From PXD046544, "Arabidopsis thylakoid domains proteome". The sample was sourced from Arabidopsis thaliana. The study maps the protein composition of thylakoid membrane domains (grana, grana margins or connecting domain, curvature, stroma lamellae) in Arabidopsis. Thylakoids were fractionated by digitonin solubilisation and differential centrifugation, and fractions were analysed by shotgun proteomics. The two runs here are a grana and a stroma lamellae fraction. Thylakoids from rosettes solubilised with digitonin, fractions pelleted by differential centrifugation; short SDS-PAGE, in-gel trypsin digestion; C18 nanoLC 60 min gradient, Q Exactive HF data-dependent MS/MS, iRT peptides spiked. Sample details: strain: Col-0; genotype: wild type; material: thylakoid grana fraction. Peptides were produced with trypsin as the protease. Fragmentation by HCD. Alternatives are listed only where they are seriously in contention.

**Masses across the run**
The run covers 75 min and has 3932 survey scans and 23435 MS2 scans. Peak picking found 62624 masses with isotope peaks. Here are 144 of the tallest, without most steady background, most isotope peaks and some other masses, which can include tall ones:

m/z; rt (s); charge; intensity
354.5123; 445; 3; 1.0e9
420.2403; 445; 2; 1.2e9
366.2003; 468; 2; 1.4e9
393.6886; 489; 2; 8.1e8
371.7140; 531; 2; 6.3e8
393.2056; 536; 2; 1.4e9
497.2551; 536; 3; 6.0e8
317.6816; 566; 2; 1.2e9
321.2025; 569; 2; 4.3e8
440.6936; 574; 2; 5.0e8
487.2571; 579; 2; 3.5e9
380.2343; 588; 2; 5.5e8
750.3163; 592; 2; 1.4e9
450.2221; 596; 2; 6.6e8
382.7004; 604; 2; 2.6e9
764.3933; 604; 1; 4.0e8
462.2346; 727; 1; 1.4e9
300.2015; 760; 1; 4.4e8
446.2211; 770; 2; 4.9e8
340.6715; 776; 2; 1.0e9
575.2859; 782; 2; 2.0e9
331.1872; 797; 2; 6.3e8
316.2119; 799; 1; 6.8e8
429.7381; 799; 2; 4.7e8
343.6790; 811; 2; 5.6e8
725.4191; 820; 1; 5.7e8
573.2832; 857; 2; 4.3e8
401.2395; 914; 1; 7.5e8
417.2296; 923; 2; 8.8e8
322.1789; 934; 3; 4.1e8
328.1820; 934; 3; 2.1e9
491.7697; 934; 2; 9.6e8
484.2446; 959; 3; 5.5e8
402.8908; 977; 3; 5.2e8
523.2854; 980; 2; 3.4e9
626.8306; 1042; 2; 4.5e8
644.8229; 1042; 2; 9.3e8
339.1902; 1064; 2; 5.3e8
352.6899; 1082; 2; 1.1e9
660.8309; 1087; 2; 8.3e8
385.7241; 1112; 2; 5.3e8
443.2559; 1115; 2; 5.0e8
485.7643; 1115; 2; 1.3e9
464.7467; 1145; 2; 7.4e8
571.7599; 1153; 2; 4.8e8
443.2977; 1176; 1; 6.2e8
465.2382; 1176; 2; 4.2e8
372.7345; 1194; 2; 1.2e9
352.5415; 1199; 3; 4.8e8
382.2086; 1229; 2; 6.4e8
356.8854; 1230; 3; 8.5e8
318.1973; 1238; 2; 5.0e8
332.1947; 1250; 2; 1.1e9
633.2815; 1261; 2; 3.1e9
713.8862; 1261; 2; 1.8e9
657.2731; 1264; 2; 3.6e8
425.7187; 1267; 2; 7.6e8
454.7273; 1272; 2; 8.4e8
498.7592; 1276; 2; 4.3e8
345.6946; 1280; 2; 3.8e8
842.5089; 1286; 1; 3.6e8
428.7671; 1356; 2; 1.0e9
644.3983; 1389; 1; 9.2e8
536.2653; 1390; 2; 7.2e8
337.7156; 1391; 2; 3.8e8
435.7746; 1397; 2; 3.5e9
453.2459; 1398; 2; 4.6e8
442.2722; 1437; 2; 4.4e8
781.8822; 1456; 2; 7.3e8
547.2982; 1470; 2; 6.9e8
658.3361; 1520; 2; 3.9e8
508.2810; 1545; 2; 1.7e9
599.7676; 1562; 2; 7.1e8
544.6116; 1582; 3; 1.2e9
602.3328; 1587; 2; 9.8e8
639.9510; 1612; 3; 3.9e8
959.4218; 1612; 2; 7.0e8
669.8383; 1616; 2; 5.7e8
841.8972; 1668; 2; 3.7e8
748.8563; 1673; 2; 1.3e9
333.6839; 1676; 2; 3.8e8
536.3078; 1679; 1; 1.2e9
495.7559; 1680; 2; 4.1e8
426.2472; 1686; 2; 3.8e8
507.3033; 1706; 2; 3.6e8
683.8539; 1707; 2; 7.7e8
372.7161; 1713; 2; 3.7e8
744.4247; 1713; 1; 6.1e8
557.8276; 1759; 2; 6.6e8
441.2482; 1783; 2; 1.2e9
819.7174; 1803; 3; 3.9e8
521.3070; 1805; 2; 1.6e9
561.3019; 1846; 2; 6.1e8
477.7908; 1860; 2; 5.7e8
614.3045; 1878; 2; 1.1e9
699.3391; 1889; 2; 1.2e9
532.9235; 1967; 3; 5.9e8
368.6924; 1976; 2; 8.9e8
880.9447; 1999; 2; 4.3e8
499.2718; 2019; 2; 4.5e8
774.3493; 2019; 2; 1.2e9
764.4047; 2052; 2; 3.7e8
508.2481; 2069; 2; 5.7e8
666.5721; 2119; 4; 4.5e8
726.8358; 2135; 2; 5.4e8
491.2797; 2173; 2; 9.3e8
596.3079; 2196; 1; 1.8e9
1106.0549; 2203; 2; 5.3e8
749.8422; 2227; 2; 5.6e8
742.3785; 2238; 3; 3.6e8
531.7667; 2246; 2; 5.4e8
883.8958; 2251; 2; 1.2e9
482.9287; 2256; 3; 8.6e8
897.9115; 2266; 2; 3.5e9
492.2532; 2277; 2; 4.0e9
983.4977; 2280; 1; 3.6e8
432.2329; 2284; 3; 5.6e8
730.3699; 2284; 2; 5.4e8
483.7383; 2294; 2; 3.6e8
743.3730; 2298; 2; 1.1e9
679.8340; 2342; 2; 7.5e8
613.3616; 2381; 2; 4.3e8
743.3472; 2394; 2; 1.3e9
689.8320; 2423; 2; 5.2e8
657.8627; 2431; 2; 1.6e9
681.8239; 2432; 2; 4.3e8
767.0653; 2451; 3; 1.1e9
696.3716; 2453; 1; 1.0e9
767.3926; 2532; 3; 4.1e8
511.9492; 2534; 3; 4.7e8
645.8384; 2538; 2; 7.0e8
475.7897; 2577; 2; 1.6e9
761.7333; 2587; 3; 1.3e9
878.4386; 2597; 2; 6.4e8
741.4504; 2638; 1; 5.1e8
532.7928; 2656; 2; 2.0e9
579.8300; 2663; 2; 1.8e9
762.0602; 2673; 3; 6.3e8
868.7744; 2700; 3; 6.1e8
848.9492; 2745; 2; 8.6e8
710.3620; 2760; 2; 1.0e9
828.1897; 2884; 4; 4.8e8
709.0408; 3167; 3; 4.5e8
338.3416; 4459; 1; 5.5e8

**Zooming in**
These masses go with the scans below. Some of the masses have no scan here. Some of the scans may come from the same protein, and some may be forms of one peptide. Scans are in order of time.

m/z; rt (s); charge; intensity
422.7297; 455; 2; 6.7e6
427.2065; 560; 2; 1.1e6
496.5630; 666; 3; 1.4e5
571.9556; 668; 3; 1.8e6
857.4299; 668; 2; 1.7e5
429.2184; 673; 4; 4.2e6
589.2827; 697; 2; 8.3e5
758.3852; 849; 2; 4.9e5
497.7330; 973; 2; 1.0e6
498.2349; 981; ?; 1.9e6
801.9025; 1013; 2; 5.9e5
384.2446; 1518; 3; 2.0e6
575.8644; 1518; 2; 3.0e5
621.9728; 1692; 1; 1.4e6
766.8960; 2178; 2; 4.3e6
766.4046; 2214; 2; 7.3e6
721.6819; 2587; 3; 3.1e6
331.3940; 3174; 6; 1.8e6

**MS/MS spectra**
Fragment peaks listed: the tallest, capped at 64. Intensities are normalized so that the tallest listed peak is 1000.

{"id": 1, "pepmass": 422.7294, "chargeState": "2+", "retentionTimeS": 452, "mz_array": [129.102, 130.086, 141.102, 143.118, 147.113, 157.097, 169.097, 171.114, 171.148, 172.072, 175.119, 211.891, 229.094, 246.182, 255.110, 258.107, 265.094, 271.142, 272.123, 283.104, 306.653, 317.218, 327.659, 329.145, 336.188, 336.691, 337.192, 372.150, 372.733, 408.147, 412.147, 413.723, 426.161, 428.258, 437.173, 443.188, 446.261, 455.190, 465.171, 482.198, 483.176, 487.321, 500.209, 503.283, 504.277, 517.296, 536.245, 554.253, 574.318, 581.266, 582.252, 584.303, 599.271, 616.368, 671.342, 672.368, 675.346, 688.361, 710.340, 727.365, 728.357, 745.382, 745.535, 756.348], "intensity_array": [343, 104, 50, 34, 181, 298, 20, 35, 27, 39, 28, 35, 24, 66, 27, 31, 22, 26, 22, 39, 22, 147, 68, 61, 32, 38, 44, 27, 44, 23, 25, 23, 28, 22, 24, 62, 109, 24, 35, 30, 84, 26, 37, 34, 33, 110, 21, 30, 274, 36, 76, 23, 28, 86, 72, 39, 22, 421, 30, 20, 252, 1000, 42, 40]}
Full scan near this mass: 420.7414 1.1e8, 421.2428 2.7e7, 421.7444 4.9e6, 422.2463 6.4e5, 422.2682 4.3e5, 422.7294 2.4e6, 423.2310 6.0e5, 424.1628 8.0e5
Possible sequences:
- VGNGAEAVK: 99%
Matched peaks:
129.102 → a2
130.086 → y1-NH3
143.118 → internal-AV-CO
147.113 → y1
157.097 → b2
171.114 → internal-AV
172.072 → internal-GN
229.094 → internal-GNG
246.182 → y2
258.107 → internal-GAE
271.142 → b3
272.123 → internal-AEA
317.218 → y3
329.145 → internal-GAEA
372.150 → internal-NGAE
413.723 → parent-H2O^2+
446.261 → y4
517.296 → y5
574.318 → y6
581.266 → b7-H2O
582.252 → b7-NH3
599.271 → b7
671.342 → y7-NH3
688.361 → y7
727.365 → y8-H2O
728.357 → y8-NH3
745.382 → y8

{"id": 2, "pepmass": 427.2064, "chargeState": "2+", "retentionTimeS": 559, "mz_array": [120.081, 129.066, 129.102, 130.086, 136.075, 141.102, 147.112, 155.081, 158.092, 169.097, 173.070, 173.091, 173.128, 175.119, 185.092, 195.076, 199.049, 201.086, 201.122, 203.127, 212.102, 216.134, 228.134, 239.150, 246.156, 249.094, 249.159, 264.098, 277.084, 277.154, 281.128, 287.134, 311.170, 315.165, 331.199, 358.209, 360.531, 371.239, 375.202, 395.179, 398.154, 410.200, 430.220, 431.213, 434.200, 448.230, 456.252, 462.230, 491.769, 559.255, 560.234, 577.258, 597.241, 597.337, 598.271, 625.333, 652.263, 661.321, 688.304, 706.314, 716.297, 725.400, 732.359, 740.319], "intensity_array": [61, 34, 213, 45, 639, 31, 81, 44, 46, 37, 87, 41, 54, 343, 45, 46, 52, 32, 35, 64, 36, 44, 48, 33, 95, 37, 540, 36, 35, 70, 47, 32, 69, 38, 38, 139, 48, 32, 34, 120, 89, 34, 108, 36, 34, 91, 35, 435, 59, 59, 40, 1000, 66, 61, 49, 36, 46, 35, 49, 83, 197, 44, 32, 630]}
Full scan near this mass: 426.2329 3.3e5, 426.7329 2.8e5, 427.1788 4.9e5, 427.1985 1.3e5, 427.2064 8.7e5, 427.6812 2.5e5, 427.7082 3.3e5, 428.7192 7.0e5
Possible sequences:
- IYDSAER: 95%
Matched peaks:
136.075 → Imm-Y
158.092 → y1-NH3
173.091 → internal-AE-CO
175.119 → y1
201.086 → internal-AE
249.159 → a2
277.154 → b2
287.134 → y2-NH3
375.202 → y3
462.230 → y4
560.234 → y5-NH3
577.258 → y5
740.319 → y6

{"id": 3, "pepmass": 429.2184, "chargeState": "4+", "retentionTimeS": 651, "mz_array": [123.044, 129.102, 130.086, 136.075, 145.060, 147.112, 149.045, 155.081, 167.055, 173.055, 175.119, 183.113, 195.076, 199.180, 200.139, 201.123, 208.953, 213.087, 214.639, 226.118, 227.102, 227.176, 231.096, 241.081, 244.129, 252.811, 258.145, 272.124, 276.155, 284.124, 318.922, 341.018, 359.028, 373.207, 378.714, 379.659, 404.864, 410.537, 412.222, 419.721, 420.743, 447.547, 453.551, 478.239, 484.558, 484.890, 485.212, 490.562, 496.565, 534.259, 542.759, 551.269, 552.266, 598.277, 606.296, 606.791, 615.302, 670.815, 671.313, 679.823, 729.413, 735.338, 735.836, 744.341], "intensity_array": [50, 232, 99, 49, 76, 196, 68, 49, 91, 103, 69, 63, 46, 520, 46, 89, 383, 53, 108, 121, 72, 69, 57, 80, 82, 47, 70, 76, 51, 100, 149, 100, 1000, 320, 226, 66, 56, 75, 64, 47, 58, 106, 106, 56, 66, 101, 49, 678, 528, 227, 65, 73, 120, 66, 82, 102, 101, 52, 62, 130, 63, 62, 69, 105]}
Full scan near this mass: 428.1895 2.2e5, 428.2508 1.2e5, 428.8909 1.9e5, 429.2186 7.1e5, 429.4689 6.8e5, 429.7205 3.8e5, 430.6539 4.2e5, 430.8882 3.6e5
Possible sequences:
- LIEEQETDRGDRPR: 99%
Matched peaks:
175.119 → y1
199.180 → a2
214.639 → y3^2+
227.176 → b2
252.811 → y6^3+
378.714 → y6^2+
410.537 → y10^3+
453.551 → y11^3+
478.239 → y8-NH3^2+
496.565 → y12^3+
534.259 → y13^3+
542.759 → y9-NH3^2+
551.269 → y9^2+
606.296 → y10-H2O^2+
606.791 → y10-NH3^2+
615.302 → y10^2+
670.815 → y11-H2O^2+
671.313 → y11-NH3^2+
679.823 → y11^2+
735.338 → y12-H2O^2+
735.836 → y12-NH3^2+
744.341 → y12^2+

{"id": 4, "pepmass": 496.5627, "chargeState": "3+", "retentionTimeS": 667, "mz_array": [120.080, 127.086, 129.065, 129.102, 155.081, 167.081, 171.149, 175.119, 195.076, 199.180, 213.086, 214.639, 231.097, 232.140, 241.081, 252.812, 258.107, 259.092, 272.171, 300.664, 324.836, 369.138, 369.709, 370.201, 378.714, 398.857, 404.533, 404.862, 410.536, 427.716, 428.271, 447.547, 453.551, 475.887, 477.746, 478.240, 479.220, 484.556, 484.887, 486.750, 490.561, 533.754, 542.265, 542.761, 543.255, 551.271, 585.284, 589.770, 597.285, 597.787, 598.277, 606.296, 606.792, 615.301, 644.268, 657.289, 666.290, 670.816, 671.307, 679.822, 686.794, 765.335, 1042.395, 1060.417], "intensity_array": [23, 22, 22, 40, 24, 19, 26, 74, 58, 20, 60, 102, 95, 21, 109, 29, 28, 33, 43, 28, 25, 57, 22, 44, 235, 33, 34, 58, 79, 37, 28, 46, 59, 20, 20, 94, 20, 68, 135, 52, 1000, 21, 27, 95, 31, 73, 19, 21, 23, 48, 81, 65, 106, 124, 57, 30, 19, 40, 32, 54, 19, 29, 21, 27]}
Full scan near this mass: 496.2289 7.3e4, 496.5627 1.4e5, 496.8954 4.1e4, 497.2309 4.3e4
Relative to scan 3, this peptide measures about 226.18 Da lighter. Shared peaks include that scan's y1, y3^2+, y6^2+, y9^2+, y10^2+, y10^3+, y11^2+ and y11^3+.
Possible sequences:
- EEQETDRGDRPR: 90%
Matched peaks:
175.119 → y1
214.639 → y3^2+
231.097 → a2
241.081 → b2-H2O
258.107 → internal-EQ
259.092 → b2
272.171 → y2
300.664 → y5^2+
369.138 → b3-H2O
369.709 → y6-H2O^2+
370.201 → y6-NH3^2+
378.714 → y6^2+
410.536 → y10^3+
427.716 → y7-NH3^2+
428.271 → y3
453.551 → y11^3+
477.746 → y8-H2O^2+
478.240 → y8-NH3^2+
486.750 → y8^2+
490.561 → parent-H2O^3+
542.265 → y9-H2O^2+
542.761 → y9-NH3^2+
551.271 → y9^2+
606.296 → y10-H2O^2+
606.792 → y10-NH3^2+
615.301 → y10^2+
657.289 → b11^2+
670.816 → y11-H2O^2+
671.307 → y11-NH3^2+
679.822 → y11^2+
1042.395 → b9-H2O
1060.417 → b9

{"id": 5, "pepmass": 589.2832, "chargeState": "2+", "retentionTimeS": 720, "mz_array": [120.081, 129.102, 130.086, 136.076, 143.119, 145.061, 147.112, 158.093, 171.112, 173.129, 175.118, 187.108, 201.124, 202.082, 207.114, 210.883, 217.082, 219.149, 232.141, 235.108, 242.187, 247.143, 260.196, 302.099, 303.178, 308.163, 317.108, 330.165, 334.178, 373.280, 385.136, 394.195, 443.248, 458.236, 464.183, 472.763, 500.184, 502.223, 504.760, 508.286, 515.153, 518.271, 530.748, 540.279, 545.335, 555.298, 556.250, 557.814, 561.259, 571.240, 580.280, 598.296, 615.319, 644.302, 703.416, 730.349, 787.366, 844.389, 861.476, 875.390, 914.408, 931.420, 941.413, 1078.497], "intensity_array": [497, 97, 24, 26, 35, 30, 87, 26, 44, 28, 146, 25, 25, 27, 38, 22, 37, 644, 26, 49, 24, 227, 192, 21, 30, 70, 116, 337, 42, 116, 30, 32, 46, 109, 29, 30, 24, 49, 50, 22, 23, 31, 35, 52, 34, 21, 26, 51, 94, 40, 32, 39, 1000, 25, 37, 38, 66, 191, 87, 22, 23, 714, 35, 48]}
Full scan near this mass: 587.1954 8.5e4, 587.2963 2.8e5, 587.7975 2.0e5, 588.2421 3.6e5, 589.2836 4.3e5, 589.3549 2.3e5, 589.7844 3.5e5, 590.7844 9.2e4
Possible sequences:
- VFSGGDPSQQR: 99%
Matched peaks:
120.081 → Imm-F
145.061 → internal-SG
158.093 → y1-NH3
175.118 → y1
202.082 → internal-SGG
207.114 → internal-FS-CO
219.149 → a2
235.108 → internal-FS
247.143 → b2
303.178 → y2
308.163 → y5^2+
317.108 → internal-SGGD
334.178 → b3
518.271 → y4
530.748 → y10-H2O^2+
580.280 → parent-H2O^2+
598.296 → y5-NH3
615.319 → y5
730.349 → y6
787.366 → y7
844.389 → y8
875.390 → b9
914.408 → y9-NH3
931.420 → y9
1078.497 → y10

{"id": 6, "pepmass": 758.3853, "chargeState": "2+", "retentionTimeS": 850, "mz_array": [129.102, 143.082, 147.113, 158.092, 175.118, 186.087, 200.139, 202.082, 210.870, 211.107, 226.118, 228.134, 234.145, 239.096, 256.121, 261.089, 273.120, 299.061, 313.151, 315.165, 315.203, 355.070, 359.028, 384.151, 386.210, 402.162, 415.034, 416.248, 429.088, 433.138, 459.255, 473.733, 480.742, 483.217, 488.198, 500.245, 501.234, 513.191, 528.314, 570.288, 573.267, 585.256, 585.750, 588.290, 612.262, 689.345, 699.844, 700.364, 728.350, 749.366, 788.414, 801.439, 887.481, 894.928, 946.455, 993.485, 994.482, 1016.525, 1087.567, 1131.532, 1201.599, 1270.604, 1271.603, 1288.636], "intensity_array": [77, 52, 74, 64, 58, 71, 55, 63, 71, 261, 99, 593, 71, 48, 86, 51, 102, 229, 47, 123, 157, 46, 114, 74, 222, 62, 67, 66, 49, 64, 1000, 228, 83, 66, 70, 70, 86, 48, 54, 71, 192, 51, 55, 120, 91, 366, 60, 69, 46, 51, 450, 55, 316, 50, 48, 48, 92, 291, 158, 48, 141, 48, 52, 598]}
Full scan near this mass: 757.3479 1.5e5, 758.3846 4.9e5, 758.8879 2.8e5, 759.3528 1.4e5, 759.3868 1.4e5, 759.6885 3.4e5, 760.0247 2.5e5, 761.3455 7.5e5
Possible sequences:
- VQSNAEVVTEPQSK: 99%
Matched peaks:
129.102 → y1-H2O
147.113 → y1
158.092 → internal-NA-CO
186.087 → internal-NA
200.139 → a2
202.082 → internal-SN
211.107 → b2-NH3
226.118 → internal-PQ
228.134 → b2
234.145 → y2
273.120 → internal-SNA
313.151 → internal-PQS
315.165 → b3
402.162 → internal-SNAE
459.255 → y4
483.217 → b5-NH3
500.245 → b5
570.288 → y5-H2O
612.262 → b6-NH3
689.345 → y6
699.844 → y13-H2O^2+
700.364 → a7
728.350 → b7
788.414 → y7
887.481 → y8
1016.525 → y9
1087.567 → y10
1201.599 → y11
1271.603 → y12-NH3
1288.636 → y12

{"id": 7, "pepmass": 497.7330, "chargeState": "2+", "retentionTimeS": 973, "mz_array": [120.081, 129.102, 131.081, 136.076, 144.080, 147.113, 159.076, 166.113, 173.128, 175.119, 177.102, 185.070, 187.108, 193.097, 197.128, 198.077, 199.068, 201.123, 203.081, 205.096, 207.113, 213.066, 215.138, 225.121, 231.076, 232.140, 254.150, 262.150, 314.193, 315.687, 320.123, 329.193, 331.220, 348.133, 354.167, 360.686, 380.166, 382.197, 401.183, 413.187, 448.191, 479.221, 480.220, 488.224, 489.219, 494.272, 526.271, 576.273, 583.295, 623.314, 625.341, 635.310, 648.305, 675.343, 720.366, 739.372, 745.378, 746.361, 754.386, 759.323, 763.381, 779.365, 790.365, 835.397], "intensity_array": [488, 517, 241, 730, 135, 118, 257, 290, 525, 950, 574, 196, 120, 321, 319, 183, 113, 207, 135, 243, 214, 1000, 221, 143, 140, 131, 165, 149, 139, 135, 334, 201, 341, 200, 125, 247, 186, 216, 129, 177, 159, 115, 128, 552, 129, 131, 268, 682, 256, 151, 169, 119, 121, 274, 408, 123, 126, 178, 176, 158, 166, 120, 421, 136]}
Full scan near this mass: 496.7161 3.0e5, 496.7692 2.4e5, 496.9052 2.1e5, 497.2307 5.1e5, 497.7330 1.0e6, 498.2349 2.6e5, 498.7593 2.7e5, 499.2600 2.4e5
Possible sequences:
- GFDVGQSER: 95%
Matched peaks:
120.081 → Imm-F
175.119 → y1
177.102 → a2
205.096 → b2
320.123 → b3
401.183 → b4-H2O
489.219 → parent-NH3^2+
576.273 → y5
675.343 → y6
790.365 → y7

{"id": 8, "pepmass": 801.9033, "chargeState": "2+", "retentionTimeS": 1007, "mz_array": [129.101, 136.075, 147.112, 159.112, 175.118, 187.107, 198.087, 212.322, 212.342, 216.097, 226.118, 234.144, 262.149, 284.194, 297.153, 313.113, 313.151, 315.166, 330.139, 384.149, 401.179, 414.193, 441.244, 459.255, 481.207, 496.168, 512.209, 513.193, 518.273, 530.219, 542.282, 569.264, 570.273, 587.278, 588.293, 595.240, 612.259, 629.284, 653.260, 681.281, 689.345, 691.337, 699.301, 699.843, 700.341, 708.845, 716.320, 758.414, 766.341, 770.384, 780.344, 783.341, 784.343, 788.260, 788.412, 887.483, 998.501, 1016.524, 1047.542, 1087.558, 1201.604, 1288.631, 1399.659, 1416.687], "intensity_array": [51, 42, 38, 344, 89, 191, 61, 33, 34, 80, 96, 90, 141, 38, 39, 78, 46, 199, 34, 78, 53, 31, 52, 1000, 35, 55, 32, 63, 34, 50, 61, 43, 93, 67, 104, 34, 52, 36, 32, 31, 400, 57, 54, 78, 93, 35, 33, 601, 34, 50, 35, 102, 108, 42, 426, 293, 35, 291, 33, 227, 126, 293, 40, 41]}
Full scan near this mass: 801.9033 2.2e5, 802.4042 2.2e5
Against scan 6, the neutral mass is about 87.04 Da heavier. Shared peaks include scan 6's y4, y6, y7, y8, y9, y10, y11 and y12. Shifted by that mass: that scan's b2 to 315.166 (b3 here), b5 to 587.278 (b6 here).
Possible sequences:
- SVQSNAEVVTEPQSK: 99%
Matched peaks:
129.101 → y1-H2O
147.112 → y1
159.112 → a2
187.107 → b2
198.087 → internal-QS-H2O
216.097 → internal-QS
226.118 → internal-PQ
234.144 → y2
297.153 → b3-H2O
313.151 → internal-PQS
315.166 → b3
330.139 → internal-QSN
401.179 → internal-QSNA
441.244 → y4-H2O
459.255 → y4
569.264 → b6-H2O
587.278 → b6
588.293 → y5
689.345 → y6
699.301 → b7-NH3
699.843 → y13-H2O^2+
700.341 → y13-NH3^2+
708.845 → y13^2+
716.320 → b7
788.412 → y7
887.483 → y8
1016.524 → y9
1087.558 → y10
1201.604 → y11
1288.631 → y12
1399.659 → y13-NH3
1416.687 → y13

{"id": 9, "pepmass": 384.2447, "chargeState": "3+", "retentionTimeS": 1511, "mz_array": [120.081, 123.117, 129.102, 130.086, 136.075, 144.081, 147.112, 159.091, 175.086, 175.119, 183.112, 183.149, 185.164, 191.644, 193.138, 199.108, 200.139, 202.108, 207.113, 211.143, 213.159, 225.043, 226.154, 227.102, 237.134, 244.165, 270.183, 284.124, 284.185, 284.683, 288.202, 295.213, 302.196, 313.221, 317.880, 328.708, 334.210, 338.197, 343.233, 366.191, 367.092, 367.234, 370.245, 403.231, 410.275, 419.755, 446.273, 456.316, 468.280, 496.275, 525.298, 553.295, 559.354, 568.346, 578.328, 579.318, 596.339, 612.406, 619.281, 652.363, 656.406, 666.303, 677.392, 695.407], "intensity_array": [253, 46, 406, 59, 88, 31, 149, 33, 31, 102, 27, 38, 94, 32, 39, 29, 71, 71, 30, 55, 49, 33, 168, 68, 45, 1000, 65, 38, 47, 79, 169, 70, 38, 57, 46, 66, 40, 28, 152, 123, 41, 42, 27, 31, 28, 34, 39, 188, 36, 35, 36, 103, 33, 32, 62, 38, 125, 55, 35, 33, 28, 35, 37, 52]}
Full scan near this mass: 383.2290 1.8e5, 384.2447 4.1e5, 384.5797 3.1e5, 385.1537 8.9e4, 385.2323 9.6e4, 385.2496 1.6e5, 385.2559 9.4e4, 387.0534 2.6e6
Possible sequences:
- AKLPEGVIVPK: 99%
Matched peaks:
129.102 → y1-H2O
130.086 → y1-NH3
147.112 → y1
183.112 → b2-NH3
183.149 → internal-LP-CO
185.164 → internal-VI-CO
199.108 → internal-PE-CO
200.139 → b2
211.143 → internal-LP
213.159 → internal-VI
226.154 → y2-H2O
227.102 → internal-PE
244.165 → y2
284.124 → internal-PEG
295.213 → b3-H2O
313.221 → b3
343.233 → y3
410.275 → b4
419.755 → y8^2+
456.316 → y4
468.280 → internal-KLPE
496.275 → internal-PEGVI
568.346 → a6
578.328 → b6-H2O
596.339 → b6
612.406 → y6
677.392 → b7-H2O
695.407 → b7

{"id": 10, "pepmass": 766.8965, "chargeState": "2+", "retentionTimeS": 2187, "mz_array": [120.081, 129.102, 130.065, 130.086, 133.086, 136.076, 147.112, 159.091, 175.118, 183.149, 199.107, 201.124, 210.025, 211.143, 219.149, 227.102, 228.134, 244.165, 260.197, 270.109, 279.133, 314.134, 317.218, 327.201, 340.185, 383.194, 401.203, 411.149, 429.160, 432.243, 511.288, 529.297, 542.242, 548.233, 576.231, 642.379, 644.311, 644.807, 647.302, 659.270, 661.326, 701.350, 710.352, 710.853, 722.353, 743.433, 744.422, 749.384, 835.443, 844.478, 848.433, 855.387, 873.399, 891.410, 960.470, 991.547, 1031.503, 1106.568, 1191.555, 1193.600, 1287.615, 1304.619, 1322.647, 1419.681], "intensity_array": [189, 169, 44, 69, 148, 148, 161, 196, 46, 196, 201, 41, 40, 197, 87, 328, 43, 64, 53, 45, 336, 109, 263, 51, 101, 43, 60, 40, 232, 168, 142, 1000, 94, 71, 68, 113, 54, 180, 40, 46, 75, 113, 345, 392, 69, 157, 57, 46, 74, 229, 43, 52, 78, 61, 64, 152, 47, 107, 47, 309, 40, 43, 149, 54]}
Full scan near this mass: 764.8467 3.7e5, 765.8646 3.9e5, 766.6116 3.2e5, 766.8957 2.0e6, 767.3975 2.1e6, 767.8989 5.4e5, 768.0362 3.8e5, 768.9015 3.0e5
Possible sequences:
- LPESDFTTLPN[Deamidated]GLK: 99%
Matched peaks:
120.081 → Imm-F
129.102 → y1-H2O
130.086 → y1-NH3
147.112 → y1
183.149 → a2
199.107 → internal-PE-CO
211.143 → b2
227.102 → internal-PE
260.197 → y2
270.109 → internal-PN[Deamidated]G
314.134 → internal-PES
317.218 → y3
340.185 → b3
383.194 → internal-LPN[Deamidated]G
429.160 → internal-PESD
432.243 → y4
529.297 → y5
542.242 → b5
576.231 → internal-PESDF
642.379 → y6
701.350 → y13-H2O^2+
710.352 → y13^2+
710.853 → y13^2+ M+1
743.433 → y7
844.478 → y8
873.399 → b8-H2O
891.410 → b8
991.547 → y9
1106.568 → y10
1193.600 → y11
1304.619 → y12-H2O
1322.647 → y12
1419.681 → y13

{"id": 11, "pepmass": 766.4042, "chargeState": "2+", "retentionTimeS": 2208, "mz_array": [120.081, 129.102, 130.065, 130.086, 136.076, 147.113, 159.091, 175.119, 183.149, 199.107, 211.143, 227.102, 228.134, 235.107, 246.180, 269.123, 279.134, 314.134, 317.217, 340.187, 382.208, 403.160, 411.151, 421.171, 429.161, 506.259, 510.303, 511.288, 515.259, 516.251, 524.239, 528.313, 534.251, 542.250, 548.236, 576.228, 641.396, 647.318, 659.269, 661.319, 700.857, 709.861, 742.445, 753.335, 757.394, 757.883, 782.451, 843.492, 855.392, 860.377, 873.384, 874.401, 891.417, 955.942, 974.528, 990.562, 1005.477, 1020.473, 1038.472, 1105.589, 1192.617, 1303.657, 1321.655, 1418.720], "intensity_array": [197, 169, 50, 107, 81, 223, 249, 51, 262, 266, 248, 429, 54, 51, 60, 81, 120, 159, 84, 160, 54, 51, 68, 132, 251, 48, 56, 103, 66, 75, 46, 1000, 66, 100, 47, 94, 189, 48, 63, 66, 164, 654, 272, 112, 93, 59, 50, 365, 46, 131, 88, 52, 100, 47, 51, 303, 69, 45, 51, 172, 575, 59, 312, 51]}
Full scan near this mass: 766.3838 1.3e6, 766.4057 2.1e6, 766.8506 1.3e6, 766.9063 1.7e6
Against scan 10, the neutral mass is about 0.98 Da lighter. Recurring here: scan 10's b2, b3, b5, b8, y1 and y3. Moved by the same mass: scan 10's y5 to 528.313, y6 to 641.396, y7 to 742.445, y8 to 843.492, y9 to 990.562.
Possible sequences:
- LPESDFTTLPNGLK: 99%
Matched peaks:
120.081 → Imm-F
129.102 → y1-H2O
130.086 → y1-NH3
147.113 → y1
183.149 → a2
199.107 → internal-PE-CO
211.143 → b2
227.102 → internal-PE
269.123 → internal-PNG
314.134 → internal-PES
317.217 → y3
340.187 → b3
382.208 → internal-LPNG
429.161 → internal-PESD
511.288 → y5-NH3
524.239 → b5-H2O
528.313 → y5
542.250 → b5
576.228 → internal-PESDF
641.396 → y6
700.857 → y13-H2O^2+
709.861 → y13^2+
742.445 → y7
757.394 → parent-H2O^2+
757.883 → parent-NH3^2+
843.492 → y8
891.417 → b8
990.562 → y9
1105.589 → y10
1192.617 → y11
1303.657 → y12-H2O
1321.655 → y12
1418.720 → y13

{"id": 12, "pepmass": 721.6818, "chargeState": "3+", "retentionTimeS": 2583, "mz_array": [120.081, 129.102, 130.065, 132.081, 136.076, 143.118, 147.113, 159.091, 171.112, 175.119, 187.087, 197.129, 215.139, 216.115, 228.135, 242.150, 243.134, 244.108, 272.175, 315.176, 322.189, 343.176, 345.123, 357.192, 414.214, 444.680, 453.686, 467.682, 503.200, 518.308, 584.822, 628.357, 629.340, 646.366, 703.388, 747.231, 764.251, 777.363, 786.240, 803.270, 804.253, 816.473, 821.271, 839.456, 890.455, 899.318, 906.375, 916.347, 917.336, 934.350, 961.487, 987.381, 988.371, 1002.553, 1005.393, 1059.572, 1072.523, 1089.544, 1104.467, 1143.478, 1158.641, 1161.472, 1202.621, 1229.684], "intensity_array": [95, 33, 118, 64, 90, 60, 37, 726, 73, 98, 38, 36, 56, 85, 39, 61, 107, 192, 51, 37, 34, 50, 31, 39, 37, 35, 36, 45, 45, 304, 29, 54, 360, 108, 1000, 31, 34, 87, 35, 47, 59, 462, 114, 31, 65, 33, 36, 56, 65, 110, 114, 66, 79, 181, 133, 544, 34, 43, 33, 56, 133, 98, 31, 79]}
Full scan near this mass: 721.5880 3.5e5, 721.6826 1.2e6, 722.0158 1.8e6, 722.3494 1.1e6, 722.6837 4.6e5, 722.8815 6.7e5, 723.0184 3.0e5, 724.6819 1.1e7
Possible sequences:
- AGSM[Oxidation]DNGDGIAVGWLGQPVFR: 75%
Matched peaks:
120.081 → Imm-F
143.118 → internal-GI-CO
159.091 → Imm-W
171.112 → internal-GI
175.119 → y1
197.129 → internal-PV
228.135 → internal-AVG
242.150 → internal-GIA
244.108 → internal-GW
315.176 → y5-NH3^2+
322.189 → y2
343.176 → internal-VGW
345.123 → b4-H2O
357.192 → internal-GWL
414.214 → internal-AVGW
518.308 → y4
629.340 → y5-NH3
646.366 → y5
703.388 → y6
747.231 → b8-NH3
764.251 → b8
804.253 → b9-NH3
816.473 → y7
821.271 → b9
916.347 → b10-H2O
917.336 → b10-NH3
934.350 → b10
987.381 → b11-H2O
988.371 → b11-NH3
1002.553 → y8
1005.393 → b11
1059.572 → y9
1104.467 → b12
1143.478 → b13-H2O
1158.641 → y10
1229.684 → y11

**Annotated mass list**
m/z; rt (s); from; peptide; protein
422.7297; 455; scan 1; VGNGAEAVK; FKBP16-4
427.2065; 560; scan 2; IYDSAER; At1g32220
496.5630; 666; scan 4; EEQETDRGDRPR; PNSL5
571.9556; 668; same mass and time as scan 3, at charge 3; LIEEQETDRGDRPR; PNSL5
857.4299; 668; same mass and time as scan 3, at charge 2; LIEEQETDRGDRPR; PNSL5
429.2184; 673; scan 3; LIEEQETDRGDRPR; PNSL5
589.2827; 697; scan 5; VFSGGDPSQQR; hypothetical protein (A0A7G2EYL9)
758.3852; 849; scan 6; VQSNAEVVTEPQSK; PNSL5
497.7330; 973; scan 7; GFDVGQSER; FKBP16-4
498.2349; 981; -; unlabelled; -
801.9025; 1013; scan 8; SVQSNAEVVTEPQSK; PNSL5
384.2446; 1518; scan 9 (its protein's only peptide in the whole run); AKLPEGVIVPK; OHP1 (rests on one peptide)
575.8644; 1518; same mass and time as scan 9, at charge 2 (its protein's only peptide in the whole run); AKLPEGVIVPK; OHP1 (rests on one peptide)
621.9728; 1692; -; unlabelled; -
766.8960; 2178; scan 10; LPESDFTTLPN[Deamidated]GLK; FKBP16-4
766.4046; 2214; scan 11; LPESDFTTLPNGLK; FKBP16-4
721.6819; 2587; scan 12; AGSM[Oxidation]DNGDGIAVGWLGQPVFR (uncertain); -
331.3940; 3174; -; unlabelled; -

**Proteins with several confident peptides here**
- Scans 1, 7, 10 and 11: 3 peptides of Peptidyl-prolyl cis-trans isomerase FKBP16-4, chloroplastic (FKBP16-4, Q9SR70). These scans cover residues 95-108, 114-122 and 155-163 of its 230 residues.
- Scans 3, 4, 6 and 8: 4 peptides of Photosynthetic NDH subunit of lumenal location 5, chloroplastic (PNSL5, Q9ASS6). These scans cover residues 73-87 and 230-243 of its 259 residues.